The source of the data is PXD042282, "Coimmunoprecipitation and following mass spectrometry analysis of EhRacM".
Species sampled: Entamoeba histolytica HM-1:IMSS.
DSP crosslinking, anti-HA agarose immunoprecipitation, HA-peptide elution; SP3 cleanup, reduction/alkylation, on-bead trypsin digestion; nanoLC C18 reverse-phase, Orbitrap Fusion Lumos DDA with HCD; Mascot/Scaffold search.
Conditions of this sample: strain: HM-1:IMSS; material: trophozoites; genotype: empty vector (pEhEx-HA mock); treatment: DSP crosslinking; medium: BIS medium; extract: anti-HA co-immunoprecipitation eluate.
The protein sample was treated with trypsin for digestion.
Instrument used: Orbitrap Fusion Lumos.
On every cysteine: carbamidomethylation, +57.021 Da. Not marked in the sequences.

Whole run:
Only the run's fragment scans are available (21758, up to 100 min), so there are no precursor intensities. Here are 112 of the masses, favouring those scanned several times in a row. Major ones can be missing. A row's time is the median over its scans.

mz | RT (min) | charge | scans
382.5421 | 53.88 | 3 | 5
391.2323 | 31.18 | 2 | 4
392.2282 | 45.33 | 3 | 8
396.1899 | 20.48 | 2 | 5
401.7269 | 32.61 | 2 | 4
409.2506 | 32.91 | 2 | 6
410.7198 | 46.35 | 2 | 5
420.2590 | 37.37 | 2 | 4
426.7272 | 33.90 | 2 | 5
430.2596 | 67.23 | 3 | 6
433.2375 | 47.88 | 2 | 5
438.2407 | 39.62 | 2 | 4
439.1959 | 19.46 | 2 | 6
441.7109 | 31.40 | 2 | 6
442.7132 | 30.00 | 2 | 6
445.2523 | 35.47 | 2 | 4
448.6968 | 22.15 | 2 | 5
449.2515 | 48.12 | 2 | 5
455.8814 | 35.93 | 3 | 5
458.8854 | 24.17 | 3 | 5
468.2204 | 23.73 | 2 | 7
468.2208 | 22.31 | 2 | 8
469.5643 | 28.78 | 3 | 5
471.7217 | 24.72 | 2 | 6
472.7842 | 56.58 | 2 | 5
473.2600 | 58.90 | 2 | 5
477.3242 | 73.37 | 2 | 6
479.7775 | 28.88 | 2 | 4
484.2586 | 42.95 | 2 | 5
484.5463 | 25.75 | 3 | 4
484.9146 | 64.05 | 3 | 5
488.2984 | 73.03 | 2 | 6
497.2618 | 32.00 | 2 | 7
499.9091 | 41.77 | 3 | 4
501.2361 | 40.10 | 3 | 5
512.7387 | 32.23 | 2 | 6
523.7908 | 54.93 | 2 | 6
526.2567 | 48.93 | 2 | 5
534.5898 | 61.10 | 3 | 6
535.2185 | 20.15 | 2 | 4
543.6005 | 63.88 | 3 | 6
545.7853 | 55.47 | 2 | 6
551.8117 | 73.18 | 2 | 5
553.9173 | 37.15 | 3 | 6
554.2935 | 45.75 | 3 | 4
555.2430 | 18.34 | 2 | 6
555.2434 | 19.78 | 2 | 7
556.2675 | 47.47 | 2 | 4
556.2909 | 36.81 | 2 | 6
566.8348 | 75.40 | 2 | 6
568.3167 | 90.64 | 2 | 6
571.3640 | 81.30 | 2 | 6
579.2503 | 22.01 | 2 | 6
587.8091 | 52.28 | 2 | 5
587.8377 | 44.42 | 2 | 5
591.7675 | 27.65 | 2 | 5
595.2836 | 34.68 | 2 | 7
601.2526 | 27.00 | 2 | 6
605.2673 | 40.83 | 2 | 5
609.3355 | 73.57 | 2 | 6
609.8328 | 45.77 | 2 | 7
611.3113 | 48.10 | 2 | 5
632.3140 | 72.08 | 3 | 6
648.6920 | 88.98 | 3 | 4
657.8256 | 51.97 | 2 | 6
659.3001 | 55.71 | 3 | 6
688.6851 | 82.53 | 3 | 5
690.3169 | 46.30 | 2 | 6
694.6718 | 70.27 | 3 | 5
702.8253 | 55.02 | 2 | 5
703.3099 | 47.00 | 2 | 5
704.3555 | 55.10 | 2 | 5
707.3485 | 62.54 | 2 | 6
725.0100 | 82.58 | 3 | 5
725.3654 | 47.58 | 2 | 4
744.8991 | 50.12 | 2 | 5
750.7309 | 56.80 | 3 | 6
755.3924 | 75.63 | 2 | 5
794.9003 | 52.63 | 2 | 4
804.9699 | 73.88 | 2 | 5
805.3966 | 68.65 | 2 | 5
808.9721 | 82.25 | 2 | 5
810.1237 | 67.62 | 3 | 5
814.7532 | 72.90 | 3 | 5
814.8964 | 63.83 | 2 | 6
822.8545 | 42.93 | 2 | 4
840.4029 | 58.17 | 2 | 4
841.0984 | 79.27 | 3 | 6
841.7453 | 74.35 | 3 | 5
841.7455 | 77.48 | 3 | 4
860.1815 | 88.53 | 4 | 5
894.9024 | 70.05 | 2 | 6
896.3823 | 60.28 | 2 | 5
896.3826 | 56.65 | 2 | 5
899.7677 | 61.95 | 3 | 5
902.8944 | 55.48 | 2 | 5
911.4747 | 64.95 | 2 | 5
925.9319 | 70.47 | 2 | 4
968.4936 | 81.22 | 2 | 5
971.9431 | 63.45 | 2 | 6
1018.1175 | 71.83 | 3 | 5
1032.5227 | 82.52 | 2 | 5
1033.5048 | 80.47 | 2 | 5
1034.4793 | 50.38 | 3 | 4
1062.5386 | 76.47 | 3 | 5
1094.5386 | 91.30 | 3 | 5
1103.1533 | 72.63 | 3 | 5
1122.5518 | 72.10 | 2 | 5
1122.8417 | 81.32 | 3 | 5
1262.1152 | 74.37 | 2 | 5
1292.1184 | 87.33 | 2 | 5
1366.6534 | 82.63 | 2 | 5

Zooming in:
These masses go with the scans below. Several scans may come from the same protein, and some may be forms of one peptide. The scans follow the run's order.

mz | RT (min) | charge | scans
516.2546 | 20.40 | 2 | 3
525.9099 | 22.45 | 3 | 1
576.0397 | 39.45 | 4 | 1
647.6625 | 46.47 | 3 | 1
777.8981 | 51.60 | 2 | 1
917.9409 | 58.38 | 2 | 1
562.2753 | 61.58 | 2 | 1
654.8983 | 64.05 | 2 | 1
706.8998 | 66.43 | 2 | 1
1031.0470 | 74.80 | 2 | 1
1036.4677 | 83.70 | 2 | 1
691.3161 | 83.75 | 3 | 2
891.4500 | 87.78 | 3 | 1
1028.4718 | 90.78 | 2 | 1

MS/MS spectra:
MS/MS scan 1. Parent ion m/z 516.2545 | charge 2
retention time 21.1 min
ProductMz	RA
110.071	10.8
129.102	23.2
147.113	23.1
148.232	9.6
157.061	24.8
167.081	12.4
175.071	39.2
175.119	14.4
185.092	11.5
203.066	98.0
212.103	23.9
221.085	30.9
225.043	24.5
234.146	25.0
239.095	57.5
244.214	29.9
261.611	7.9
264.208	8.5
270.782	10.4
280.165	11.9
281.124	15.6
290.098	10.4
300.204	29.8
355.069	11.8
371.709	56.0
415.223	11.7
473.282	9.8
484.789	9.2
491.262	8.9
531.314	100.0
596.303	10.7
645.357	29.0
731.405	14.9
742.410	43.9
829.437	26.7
Sequences that fit:
#1 SDSPNPTVSK - 0.99
Fragment ions: 129.102 -> y1-H2O | 147.113 -> y1 | 167.081 -> internal-SP-H2O | 175.071 -> a2 | 185.092 -> internal-SP | 203.066 -> b2 | 212.103 -> internal-PN | 234.146 -> y2 | 290.098 -> b3 | 371.709 -> y7 2+ | 415.223 -> y8 2+ | 531.314 -> y5 | 596.303 -> internal-PNPTVS | 645.357 -> y6 | 742.410 -> y7 | 829.437 -> y8

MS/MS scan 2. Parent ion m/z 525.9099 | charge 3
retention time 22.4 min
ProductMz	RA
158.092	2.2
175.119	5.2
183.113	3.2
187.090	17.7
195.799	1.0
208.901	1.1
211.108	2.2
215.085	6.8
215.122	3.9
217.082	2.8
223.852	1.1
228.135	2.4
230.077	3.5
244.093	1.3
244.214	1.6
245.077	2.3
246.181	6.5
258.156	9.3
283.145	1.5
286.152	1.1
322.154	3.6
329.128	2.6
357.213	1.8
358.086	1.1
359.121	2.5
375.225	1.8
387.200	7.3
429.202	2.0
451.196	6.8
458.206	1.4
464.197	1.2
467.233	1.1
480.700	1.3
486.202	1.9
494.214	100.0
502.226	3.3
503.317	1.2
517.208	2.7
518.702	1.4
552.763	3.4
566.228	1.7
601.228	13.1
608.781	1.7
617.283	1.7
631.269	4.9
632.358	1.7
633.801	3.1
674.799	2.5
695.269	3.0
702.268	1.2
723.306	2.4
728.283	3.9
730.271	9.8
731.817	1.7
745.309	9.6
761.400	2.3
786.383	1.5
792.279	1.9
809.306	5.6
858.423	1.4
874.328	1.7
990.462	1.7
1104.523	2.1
Sequences that fit:
#1 LNDENNDEEKEVK - 0.90
Fragment ions: 211.108 -> b2-NH3 | 228.135 -> b2 | 246.181 -> y2 | 357.213 -> y3-H2O | 375.225 -> y3 | 503.317 -> y4 | 552.763 -> y9 2+ | 608.781 -> y10-NH3 2+ | 617.283 -> y10 2+ | 632.358 -> y5 | 674.799 -> y11 2+ | 723.306 -> y12-NH3 2+ | 731.817 -> y12 2+ | 761.400 -> y6 | 858.423 -> y7-H2O | 990.462 -> y8 | 1104.523 -> y9

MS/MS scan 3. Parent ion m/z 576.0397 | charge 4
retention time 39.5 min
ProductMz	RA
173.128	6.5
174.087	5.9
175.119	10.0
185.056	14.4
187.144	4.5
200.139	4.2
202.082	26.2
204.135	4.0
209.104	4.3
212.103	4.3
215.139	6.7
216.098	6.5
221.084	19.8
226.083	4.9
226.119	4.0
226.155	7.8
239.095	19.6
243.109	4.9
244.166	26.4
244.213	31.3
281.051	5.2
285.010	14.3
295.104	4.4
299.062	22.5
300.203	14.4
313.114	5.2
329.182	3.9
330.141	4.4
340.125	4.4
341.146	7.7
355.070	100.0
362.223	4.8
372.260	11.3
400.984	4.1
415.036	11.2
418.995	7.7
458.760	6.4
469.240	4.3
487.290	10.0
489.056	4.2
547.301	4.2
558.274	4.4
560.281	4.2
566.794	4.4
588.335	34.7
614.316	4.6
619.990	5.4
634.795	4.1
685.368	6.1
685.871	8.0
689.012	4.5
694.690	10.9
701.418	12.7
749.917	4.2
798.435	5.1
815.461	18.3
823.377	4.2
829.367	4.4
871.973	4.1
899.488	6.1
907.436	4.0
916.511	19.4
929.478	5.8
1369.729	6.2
Sequences that fit:
#1 SNQGGN[Deamidated]GSTKPNELTNLTDKPK - 0.90
Fragment ions: 174.087 -> a2 | 185.056 -> b2-NH3 | 202.082 -> b2 | 226.155 -> y2-H2O | 243.109 -> internal-QGG | 244.166 -> y2 | 313.114 -> b3-NH3 | 329.182 -> internal-LTN | 330.141 -> b3 | 341.146 -> internal-PNE | 372.260 -> y3 | 458.760 -> y8 2+ | 469.240 -> internal-KPNE | 487.290 -> y4 | 588.335 -> y5 | 619.990 -> y17 3+ | 685.368 -> y12 2+ | 685.871 -> y12 2+ M+1 | 701.418 -> y6 | 798.435 -> y7-NH3 | 815.461 -> y7 | 871.973 -> y16 2+ | 899.488 -> y8-NH3 | 916.511 -> y8 | 929.478 -> y17 2+ | 1369.729 -> y12

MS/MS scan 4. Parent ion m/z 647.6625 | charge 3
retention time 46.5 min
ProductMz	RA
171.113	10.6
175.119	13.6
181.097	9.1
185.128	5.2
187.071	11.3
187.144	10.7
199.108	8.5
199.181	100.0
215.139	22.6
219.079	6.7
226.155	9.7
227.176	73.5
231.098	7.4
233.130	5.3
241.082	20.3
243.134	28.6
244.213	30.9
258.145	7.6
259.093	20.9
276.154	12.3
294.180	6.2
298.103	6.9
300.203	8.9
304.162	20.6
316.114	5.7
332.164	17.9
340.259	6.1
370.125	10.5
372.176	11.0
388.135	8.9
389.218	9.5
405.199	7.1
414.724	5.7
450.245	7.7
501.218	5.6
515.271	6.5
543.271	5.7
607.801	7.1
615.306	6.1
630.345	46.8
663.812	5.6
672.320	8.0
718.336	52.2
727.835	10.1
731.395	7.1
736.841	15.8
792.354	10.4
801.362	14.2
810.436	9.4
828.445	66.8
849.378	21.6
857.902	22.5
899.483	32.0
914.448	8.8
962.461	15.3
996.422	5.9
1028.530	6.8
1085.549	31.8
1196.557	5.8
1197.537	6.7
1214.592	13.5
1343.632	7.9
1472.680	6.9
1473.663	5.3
Sequences that fit:
#1 ILLEEEEGEAPTPKEEK - 0.99
Fragment ions: 171.113 -> internal-PT-CO | 181.097 -> internal-PT-H2O | 187.071 -> internal-EG | 199.108 -> internal-PT | 199.181 -> a2 | 215.139 -> internal-LE-CO | 226.155 -> internal-PK | 227.176 -> b2 | 231.098 -> internal-EE-CO | 241.082 -> internal-EE-H2O | 243.134 -> internal-LE | 258.145 -> y2-H2O | 259.093 -> internal-EE | 276.154 -> y2 | 298.103 -> internal-EEG-H2O | 316.114 -> internal-EEG | 340.259 -> b3 | 370.125 -> internal-EEE-H2O | 372.176 -> internal-LEE | 388.135 -> internal-EEE | 405.199 -> y3 | 414.724 -> y7 2+ | 450.245 -> y8 2+ | 501.218 -> internal-LEEE | 543.271 -> y10 2+ | 607.801 -> y11 2+ | 630.345 -> y5 | 663.812 -> y12-NH3 2+ | 672.320 -> y12 2+ | 727.835 -> y13-H2O 2+ | 731.395 -> y6 | 736.841 -> y13 2+ | 792.354 -> y14-H2O 2+ | 801.362 -> y14 2+ | 810.436 -> y7-H2O | 828.445 -> y7 | 857.902 -> y15 2+ | 899.483 -> y8 | 914.448 -> y16 2+ | 1028.530 -> y9 | 1085.549 -> y10 | 1214.592 -> y11 | 1343.632 -> y12 | 1472.680 -> y13

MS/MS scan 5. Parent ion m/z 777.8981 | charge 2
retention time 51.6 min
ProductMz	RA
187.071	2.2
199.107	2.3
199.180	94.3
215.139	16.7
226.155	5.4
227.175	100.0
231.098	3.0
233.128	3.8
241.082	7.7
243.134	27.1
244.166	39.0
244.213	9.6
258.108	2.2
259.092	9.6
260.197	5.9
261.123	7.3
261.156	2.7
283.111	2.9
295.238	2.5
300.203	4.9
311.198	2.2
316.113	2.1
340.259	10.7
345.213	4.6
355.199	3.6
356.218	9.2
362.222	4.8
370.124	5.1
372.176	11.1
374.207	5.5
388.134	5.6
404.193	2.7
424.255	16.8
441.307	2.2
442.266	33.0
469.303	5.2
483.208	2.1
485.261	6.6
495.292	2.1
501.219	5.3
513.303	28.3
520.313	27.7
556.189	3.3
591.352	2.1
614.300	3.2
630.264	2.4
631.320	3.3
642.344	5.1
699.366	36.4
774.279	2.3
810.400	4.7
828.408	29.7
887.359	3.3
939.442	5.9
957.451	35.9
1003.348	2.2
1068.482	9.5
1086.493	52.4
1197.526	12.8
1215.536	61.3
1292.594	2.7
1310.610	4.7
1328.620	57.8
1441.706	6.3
Compared with scan 4, this peptide measures about 386.18 Da lighter. Shared peaks include scan 4's b2 and b3. Shifted by that mass: scan 4's y5 to 244.166 (y2 here), y6 to 345.213 (y3 here), y7 to 442.266 (y4 here), y8 to 513.303 (y5 here), y9 to 642.344 (y6 here).
Sequences that fit:
#1 ILLEEEEGEAPTPK - 0.99
Fragment ions: 187.071 -> internal-EG | 199.107 -> internal-PT | 199.180 -> a2 | 215.139 -> internal-LE-CO | 226.155 -> y2-H2O | 227.175 -> b2 | 231.098 -> internal-EE-CO | 241.082 -> internal-EE-H2O | 243.134 -> internal-LE | 244.166 -> y2 | 258.108 -> internal-GEA | 259.092 -> internal-EE | 316.113 -> internal-EEG | 340.259 -> b3 | 345.213 -> y3 | 356.218 -> internal-LLE | 370.124 -> internal-EEE-H2O | 372.176 -> internal-LEE | 388.134 -> internal-EEE | 424.255 -> y4-H2O | 441.307 -> a4 | 442.266 -> y4 | 469.303 -> b4 | 485.261 -> internal-LLEE | 495.292 -> y5-H2O | 501.219 -> internal-LEEE | 513.303 -> y5 | 642.344 -> y6 | 699.366 -> y7 | 810.400 -> y8-H2O | 828.408 -> y8 | 939.442 -> y9-H2O | 957.451 -> y9 | 1068.482 -> y10-H2O | 1086.493 -> y10 | 1197.526 -> y11-H2O | 1215.536 -> y11 | 1310.610 -> y12-H2O | 1328.620 -> y12 | 1441.706 -> y13

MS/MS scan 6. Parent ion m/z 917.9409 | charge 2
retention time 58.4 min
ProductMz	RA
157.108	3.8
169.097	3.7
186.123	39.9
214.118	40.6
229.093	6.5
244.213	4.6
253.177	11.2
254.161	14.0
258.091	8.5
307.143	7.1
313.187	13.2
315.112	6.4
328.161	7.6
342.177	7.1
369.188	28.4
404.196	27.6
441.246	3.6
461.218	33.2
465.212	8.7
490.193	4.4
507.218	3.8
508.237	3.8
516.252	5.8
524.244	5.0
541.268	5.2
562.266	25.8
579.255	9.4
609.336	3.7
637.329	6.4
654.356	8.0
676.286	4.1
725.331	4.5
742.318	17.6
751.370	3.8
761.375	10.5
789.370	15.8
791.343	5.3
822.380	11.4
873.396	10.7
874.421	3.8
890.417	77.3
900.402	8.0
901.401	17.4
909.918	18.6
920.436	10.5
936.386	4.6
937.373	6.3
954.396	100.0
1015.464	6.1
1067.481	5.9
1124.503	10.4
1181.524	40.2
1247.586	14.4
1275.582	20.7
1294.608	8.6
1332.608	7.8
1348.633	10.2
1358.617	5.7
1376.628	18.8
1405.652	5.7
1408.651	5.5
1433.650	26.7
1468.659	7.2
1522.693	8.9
Sequences that fit:
#1 NVVNNLGGIPDYNCSAK - 0.99
Fragment ions: 186.123 -> a2 | 214.118 -> b2 | 313.187 -> b3 | 328.161 -> internal-VNN | 342.177 -> internal-NNL | 441.246 -> internal-VNNL | 465.212 -> y4 | 490.193 -> internal-PDYN | 524.244 -> b5-NH3 | 541.268 -> b5 | 579.255 -> y5 | 637.329 -> b6-NH3 | 654.356 -> b6 | 742.318 -> y6 | 751.370 -> b8-NH3 | 936.386 -> y8-H2O | 937.373 -> y8-NH3 | 954.396 -> y8 | 1067.481 -> y9 | 1124.503 -> y10 | 1181.524 -> y11 | 1294.608 -> y12 | 1408.651 -> y13 | 1522.693 -> y14

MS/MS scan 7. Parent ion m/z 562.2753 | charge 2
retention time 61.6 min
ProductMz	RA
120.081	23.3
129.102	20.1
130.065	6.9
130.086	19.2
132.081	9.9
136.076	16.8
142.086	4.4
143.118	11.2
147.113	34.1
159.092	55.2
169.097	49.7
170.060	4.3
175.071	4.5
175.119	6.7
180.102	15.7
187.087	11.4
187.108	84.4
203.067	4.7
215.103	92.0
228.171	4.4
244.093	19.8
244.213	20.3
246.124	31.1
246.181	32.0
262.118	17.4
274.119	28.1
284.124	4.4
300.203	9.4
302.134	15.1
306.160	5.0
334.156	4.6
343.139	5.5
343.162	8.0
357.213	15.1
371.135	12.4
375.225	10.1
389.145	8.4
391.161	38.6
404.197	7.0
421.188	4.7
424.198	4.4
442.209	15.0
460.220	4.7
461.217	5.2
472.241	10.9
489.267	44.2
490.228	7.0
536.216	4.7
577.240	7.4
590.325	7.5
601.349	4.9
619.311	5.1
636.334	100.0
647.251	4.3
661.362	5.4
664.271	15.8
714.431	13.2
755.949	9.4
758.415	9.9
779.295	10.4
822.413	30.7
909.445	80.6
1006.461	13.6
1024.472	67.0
Sequences that fit:
#1 VDSWFNEVK - 0.99
Fragment ions: 120.081 -> imm F | 129.102 -> y1-H2O | 130.086 -> y1-NH3 | 147.113 -> y1 | 159.092 -> imm W | 175.071 -> internal-DS-CO | 187.108 -> a2 | 203.067 -> internal-DS | 215.103 -> b2 | 228.171 -> y2-H2O | 244.093 -> internal-NE | 246.124 -> internal-SW-CO | 246.181 -> y2 | 262.118 -> internal-FN | 274.119 -> internal-SW | 284.124 -> b3-H2O | 302.134 -> b3 | 306.160 -> internal-WF-CO | 334.156 -> internal-WF | 343.162 -> internal-NEV | 357.213 -> y3-H2O | 371.135 -> internal-DSW-H2O | 375.225 -> y3 | 389.145 -> internal-DSW | 391.161 -> internal-FNE | 421.188 -> internal-SWF | 472.241 -> y4-NH3 | 489.267 -> y4 | 490.228 -> internal-FNEV | 536.216 -> internal-DSWF | 577.240 -> internal-WFNE | 619.311 -> y5-NH3 | 636.334 -> y5 | 822.413 -> y6 | 909.445 -> y7 | 1006.461 -> y8-H2O | 1024.472 -> y8

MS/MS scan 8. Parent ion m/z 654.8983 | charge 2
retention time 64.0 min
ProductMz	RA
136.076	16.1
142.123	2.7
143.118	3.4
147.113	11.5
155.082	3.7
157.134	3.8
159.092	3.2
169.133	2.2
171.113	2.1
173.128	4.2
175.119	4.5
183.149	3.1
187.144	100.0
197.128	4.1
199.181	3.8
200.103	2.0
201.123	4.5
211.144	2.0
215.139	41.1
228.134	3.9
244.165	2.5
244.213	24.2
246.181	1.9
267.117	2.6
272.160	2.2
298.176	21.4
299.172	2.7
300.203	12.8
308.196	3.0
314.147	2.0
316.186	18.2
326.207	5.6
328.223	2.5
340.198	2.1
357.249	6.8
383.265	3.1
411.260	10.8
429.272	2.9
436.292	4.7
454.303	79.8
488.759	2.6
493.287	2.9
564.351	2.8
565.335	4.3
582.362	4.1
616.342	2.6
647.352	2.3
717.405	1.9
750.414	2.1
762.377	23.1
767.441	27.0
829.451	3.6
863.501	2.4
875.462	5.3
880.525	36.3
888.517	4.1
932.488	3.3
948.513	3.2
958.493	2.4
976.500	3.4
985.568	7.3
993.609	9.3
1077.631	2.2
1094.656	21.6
Sequences that fit:
#1 TITILNAQPPLK - 0.99
Fragment ions: 147.113 -> y1 | 183.149 -> internal-PL-CO | 187.144 -> a2 | 197.128 -> b2-H2O | 200.103 -> internal-AQ | 211.144 -> internal-PL | 215.139 -> b2 | 228.134 -> internal-LN | 298.176 -> b3-H2O | 299.172 -> internal-LNA | 308.196 -> internal-PPL | 314.147 -> internal-NAQ | 316.186 -> b3 | 328.223 -> internal-ITI | 357.249 -> y3 | 411.260 -> b4-H2O | 429.272 -> b4 | 436.292 -> y4-H2O | 454.303 -> y4 | 565.335 -> y5-NH3 | 582.362 -> y5 | 750.414 -> y7-NH3 | 767.441 -> y7 | 863.501 -> y8-NH3 | 880.525 -> y8 | 993.609 -> y9 | 1077.631 -> y10-NH3 | 1094.656 -> y10

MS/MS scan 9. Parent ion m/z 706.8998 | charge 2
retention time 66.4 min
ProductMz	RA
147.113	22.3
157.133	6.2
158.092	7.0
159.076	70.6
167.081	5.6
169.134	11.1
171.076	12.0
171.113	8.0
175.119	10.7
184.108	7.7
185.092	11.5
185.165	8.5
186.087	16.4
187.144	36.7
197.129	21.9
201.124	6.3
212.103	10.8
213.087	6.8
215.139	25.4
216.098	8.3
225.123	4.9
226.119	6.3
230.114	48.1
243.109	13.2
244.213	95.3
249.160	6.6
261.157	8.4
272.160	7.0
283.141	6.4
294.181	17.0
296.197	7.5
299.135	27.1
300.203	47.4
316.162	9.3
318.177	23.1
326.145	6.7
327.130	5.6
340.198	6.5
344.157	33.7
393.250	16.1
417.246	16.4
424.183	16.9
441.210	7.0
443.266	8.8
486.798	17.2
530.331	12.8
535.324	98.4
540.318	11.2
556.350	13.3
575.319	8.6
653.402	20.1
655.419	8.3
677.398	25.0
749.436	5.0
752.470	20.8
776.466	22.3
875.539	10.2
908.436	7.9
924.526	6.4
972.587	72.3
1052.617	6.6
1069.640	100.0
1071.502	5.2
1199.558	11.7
Sequences that fit:
#1 TGANPPVVFLVGNK - 0.99
Fragment ions: 147.113 -> y1 | 158.092 -> internal-AN-CO | 159.076 -> b2 | 169.134 -> internal-PV-CO | 186.087 -> internal-AN | 197.129 -> internal-PV | 212.103 -> b3-H2O | 230.114 -> b3 | 243.109 -> internal-GAN | 261.157 -> y2 | 283.141 -> internal-ANP | 294.181 -> internal-PPV | 296.197 -> internal-PVV | 316.162 -> a4 | 318.177 -> y3 | 326.145 -> b4-H2O | 327.130 -> b4-NH3 | 344.157 -> b4 | 393.250 -> internal-PPVV | 417.246 -> y4 | 424.183 -> b5-NH3 | 441.210 -> b5 | 443.266 -> internal-PVVF | 486.798 -> y9 2+ | 530.331 -> y5 | 535.324 -> y10 2+ | 540.318 -> internal-PPVVF | 556.350 -> internal-PVVFL | 653.402 -> internal-PPVVFL | 655.419 -> internal-PVVFLV | 677.398 -> y6 | 776.466 -> y7 | 875.539 -> y8 | 972.587 -> y9 | 1052.617 -> y10-NH3 | 1069.640 -> y10

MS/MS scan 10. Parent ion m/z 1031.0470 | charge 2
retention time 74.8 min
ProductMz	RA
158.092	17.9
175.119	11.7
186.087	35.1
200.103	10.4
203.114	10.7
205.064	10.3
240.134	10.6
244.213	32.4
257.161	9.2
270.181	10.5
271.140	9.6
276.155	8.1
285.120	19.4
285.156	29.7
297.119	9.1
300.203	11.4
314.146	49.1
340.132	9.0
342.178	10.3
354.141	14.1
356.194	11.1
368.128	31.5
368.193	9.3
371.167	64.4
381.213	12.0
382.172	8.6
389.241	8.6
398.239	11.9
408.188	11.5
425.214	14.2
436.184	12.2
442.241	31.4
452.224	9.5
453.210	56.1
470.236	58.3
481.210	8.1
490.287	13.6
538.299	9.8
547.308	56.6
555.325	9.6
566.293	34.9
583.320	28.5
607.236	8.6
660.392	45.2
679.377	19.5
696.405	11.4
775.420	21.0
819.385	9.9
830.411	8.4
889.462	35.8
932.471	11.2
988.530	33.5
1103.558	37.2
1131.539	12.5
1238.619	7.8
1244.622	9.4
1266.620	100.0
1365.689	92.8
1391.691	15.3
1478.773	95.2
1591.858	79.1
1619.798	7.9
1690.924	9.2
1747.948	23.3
Sequences that fit:
#1 NAQGVIIVYDVNDIGTLEK - 0.99
Fragment ions: 158.092 -> a2 | 186.087 -> b2 | 200.103 -> internal-AQ | 270.181 -> internal-GVI | 276.155 -> y2 | 285.156 -> internal-QGV | 297.119 -> b3-NH3 | 314.146 -> b3 | 354.141 -> b4-NH3 | 356.194 -> internal-AQGV | 371.167 -> b4 | 389.241 -> y3 | 398.239 -> internal-QGVI | 442.241 -> a5 | 452.224 -> b5-H2O | 453.210 -> b5-NH3 | 470.236 -> b5 | 490.287 -> y4 | 547.308 -> y5 | 555.325 -> a6 | 566.293 -> b6-NH3 | 583.320 -> b6 | 660.392 -> y6 | 679.377 -> b7-NH3 | 696.405 -> b7 | 775.420 -> y7 | 889.462 -> y8 | 988.530 -> y9 | 1103.558 -> y10 | 1266.620 -> y11 | 1365.689 -> y12 | 1478.773 -> y13 | 1591.858 -> y14 | 1690.924 -> y15 | 1747.948 -> y16

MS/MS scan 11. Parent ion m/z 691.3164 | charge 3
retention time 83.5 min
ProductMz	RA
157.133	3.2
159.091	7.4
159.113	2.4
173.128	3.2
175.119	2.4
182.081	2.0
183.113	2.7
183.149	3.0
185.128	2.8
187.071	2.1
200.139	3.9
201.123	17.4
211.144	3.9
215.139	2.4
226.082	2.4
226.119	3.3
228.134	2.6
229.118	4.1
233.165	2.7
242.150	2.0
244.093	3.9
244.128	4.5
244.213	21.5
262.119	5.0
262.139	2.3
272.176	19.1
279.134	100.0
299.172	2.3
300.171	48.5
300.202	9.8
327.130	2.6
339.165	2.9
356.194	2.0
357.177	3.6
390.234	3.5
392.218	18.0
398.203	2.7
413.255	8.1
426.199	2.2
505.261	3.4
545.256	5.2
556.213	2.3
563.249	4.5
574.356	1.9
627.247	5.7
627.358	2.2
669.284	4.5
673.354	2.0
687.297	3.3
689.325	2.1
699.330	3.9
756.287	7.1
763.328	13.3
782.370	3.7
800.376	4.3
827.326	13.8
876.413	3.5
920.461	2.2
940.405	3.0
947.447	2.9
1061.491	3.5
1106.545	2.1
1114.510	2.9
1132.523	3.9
Sequences that fit:
#1 EGTGVNEIFNALAEAM[Oxidation]M[Oxidation]DK - 0.98
Fragment ions: 187.071 -> b2 | 244.128 -> y2-H2O | 262.139 -> y2 | 327.130 -> b4-H2O | 426.199 -> b5-H2O | 556.213 -> y4 | 563.249 -> y10 2+ | 627.247 -> y5 | 669.284 -> b7-H2O | 687.297 -> b7 | 756.287 -> y6 | 763.328 -> y7-CH4SO | 782.370 -> b8-H2O | 800.376 -> b8 | 827.326 -> y7 | 876.413 -> y8-CH4SO | 940.405 -> y8 | 947.447 -> b9 | 1061.491 -> b10 | 1114.510 -> b11-H2O | 1132.523 -> b11

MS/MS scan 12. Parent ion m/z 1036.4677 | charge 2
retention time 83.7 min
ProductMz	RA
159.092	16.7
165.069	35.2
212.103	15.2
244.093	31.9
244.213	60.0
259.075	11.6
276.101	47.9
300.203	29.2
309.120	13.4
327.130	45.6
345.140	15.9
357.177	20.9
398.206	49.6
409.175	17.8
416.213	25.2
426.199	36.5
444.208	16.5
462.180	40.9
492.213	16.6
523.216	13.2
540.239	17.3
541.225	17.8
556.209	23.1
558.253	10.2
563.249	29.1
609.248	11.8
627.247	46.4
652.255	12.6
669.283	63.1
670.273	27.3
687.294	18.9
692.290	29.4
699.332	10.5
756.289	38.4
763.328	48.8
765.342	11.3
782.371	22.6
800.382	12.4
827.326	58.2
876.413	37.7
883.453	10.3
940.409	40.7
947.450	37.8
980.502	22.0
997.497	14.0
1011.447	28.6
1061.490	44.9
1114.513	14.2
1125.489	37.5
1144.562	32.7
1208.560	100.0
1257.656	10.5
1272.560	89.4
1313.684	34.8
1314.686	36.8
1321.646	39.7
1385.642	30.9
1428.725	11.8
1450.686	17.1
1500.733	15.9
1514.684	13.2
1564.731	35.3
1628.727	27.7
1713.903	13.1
Same neutral mass as scan 11, at another charge and at about the same time. Recurring here: scan 11's b9, b10, y4, y5, y6, y7, y8 and y10 2+.
Sequences that fit:
#1 EGTGVNEIFNALAEAM[Oxidation]M[Oxidation]DK - 0.99
Fragment ions: 244.093 -> internal-NE | 327.130 -> b4-H2O | 345.140 -> b4 | 357.177 -> internal-NEI | 409.175 -> y3 | 416.213 -> a5 | 426.199 -> b5-H2O | 444.208 -> b5 | 492.213 -> y4-CH4SO | 540.239 -> b6-H2O | 541.225 -> b6-NH3 | 556.209 -> y4 | 558.253 -> b6 | 563.249 -> y10 2+ | 627.247 -> y5 | 669.283 -> b7-H2O | 670.273 -> b7-NH3 | 687.294 -> b7 | 692.290 -> y6-CH4SO | 756.289 -> y6 | 763.328 -> y7-CH4SO | 782.371 -> b8-H2O | 800.382 -> b8 | 827.326 -> y7 | 876.413 -> y8-CH4SO | 940.409 -> y8 | 947.450 -> b9 | 1011.447 -> y9 | 1061.490 -> b10 | 1114.513 -> b11-H2O | 1125.489 -> y10 | 1208.560 -> y11-CH4SO | 1272.560 -> y11 | 1321.646 -> y12-CH4SO | 1385.642 -> y12 | 1450.686 -> y13-CH4SO | 1514.684 -> y13 | 1564.731 -> y14-CH4SO | 1628.727 -> y14
Likely interfering peptide: M[Oxidation]QWFVDNSVGVITALNPHVGYEVAAATAK/3 at m/z 1035.52, with 276.101 -> b2 | 462.180 -> b3 | 609.248 -> b4 | 980.502 -> y10 | 1313.684 -> y13

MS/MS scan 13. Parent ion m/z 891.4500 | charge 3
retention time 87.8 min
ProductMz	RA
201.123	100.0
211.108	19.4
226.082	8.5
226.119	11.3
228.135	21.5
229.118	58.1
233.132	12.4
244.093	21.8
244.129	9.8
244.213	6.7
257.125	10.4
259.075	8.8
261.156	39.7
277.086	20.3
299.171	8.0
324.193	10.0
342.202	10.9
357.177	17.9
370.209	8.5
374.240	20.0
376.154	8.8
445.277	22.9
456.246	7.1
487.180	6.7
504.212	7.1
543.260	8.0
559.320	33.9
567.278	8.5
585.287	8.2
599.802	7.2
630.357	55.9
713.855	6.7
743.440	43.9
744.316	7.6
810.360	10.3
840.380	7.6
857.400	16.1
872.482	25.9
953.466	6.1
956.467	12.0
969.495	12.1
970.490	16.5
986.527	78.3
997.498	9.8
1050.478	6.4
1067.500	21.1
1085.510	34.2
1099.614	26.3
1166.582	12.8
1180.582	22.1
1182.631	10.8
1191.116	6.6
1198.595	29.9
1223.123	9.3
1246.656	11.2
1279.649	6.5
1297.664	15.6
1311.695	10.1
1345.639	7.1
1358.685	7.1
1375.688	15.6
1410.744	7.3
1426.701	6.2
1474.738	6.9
Sequences that fit:
#1 EVLNENEKEIVEM[Oxidation]INELANALNK - 0.99
Fragment ions: 201.123 -> a2 | 211.108 -> b2-H2O | 226.082 -> internal-NE-H2O | 228.135 -> internal-LN | 229.118 -> b2 | 244.093 -> internal-NE | 244.129 -> y2-NH3 | 257.125 -> internal-ANA | 259.075 -> internal-EM[Oxidation]-H2O | 261.156 -> y2 | 277.086 -> internal-EM[Oxidation] | 299.171 -> internal-LAN | 324.193 -> b3-H2O | 342.202 -> b3 | 357.177 -> internal-LNE | 370.209 -> internal-LANA | 374.240 -> y3 | 376.154 -> internal-VEM[Oxidation] | 445.277 -> y4 | 456.246 -> b4 | 487.180 -> internal-NENE | 504.212 -> internal-EM[Oxidation]IN | 543.260 -> b9 2+ | 559.320 -> y5 | 567.278 -> b5-H2O | 585.287 -> b5 | 599.802 -> b10 2+ | 630.357 -> y6 | 713.855 -> b12 2+ | 743.440 -> y7 | 810.360 -> b7-H2O | 872.482 -> y8 | 956.467 -> b8 | 969.495 -> y9-NH3 | 986.527 -> y9 | 1067.500 -> b9-H2O | 1085.510 -> b9 | 1099.614 -> y10 | 1180.582 -> b10-H2O | 1198.595 -> b10 | 1246.656 -> y11 | 1279.649 -> b11-H2O | 1297.664 -> b11 | 1311.695 -> y12-CH4SO | 1375.688 -> y12 | 1426.701 -> b12

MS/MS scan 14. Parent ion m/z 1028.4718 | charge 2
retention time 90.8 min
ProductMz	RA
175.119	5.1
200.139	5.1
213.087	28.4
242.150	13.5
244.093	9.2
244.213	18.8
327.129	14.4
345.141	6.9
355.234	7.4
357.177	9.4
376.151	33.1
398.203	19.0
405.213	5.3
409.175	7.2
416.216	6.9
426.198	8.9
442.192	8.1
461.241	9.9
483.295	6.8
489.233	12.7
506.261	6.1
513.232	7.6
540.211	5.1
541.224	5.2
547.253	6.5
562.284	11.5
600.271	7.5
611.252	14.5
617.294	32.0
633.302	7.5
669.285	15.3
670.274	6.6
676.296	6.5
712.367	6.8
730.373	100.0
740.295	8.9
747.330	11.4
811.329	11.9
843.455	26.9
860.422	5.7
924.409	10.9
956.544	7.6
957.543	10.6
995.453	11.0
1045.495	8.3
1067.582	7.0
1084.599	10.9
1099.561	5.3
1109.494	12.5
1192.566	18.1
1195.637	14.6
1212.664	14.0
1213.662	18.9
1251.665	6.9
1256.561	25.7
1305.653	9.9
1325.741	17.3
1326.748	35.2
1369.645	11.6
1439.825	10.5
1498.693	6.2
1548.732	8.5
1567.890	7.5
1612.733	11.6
Compared with scan 12, this peptide measures about 15.99 Da lighter. Recurring here: that scan's b4 and y3. Moved by the same mass: scan 12's y4 to 540.211, y5 to 611.252, y6 to 740.295, y7 to 811.329, y8 to 924.409.
Sequences that fit:
#1 EGTGVNEIFNALAEAMM[Oxidation]DK - 0.95
Fragment ions: 327.129 -> b4-H2O | 345.141 -> b4 | 357.177 -> internal-NEI | 409.175 -> y3 | 426.198 -> b5-H2O | 540.211 -> y4 | 541.224 -> b6-NH3 | 547.253 -> y5-CH4SO | 611.252 -> y5 | 669.285 -> b7-H2O | 670.274 -> b7-NH3 | 676.296 -> y6-CH4SO | 740.295 -> y6 | 747.330 -> y7-CH4SO | 811.329 -> y7 | 860.422 -> y8-CH4SO | 924.409 -> y8 | 995.453 -> y9 | 1045.495 -> y10-CH4SO | 1109.494 -> y10 | 1192.566 -> y11-CH4SO | 1256.561 -> y11 | 1305.653 -> y12-CH4SO | 1369.645 -> y12 | 1498.693 -> y13 | 1548.732 -> y14-CH4SO | 1612.733 -> y14

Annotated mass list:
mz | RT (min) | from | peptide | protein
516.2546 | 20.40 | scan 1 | SDSPNPTVSK | Rab family GTPase (A0A8U0WNZ6)
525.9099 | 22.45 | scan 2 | LNDENNDEEKEVK | Lysine and glutamic acid-rich protein 1 (KERP1) (C4LXA4)
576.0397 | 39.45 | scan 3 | SNQGGN[Deamidated]GSTKPNELTNLTDKPK | Rab family GTPase (A0A8U0WNZ6)
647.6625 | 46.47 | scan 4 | ILLEEEEGEAPTPKEEK | Lysine and glutamic acid-rich protein 1 (KERP1) (C4LXA4)
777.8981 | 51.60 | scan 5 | ILLEEEEGEAPTPK | Lysine and glutamic acid-rich protein 1 (KERP1) (C4LXA4)
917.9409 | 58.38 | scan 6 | NVVNNLGGIPDYNCSAK | Rab family GTPase (A0A8U0WNZ6)
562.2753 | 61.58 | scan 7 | VDSWFNEVK | Rab family GTPase (A0A8U0WNZ6)
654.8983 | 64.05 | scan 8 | TITILNAQPPLK | Lysine and glutamic acid-rich protein 1 (KERP1) (C4LXA4)
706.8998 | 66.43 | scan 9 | TGANPPVVFLVGNK | Rab family GTPase (A0A8U0WNZ6)
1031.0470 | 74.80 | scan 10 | NAQGVIIVYDVNDIGTLEK | Rab family GTPase (A0A8U0WNZ6)
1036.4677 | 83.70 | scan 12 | EGTGVNEIFNALAEAM[Oxidation]M[Oxidation]DK | Rab family GTPase (A0A8U0WNZ6)
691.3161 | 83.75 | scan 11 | EGTGVNEIFNALAEAM[Oxidation]M[Oxidation]DK | Rab family GTPase (A0A8U0WNZ6)
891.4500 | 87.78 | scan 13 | EVLNENEKEIVEM[Oxidation]INELANALNK | Lysine and glutamic acid-rich protein 1 (KERP1) (C4LXA4)
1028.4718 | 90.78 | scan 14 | EGTGVNEIFNALAEAMM[Oxidation]DK | Rab family GTPase (A0A8U0WNZ6)

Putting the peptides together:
- Scans 1, 3, 6, 7, 9, 10, 11, 12 and 14: 7 peptides of Rab family GTPase (EHI_153690, A0A8U0WNZ6). These scans cover residues 82-109, 112-135 and 140-197 of its 204 residues.
- Scans 2, 4, 5, 8 and 13: 5 peptides of Lysine and glutamic acid-rich protein 1 (KERP1) (EHI_098210, C4LXA4). These scans cover residues 22-56, 105-117 and 140-156 of its 184 residues.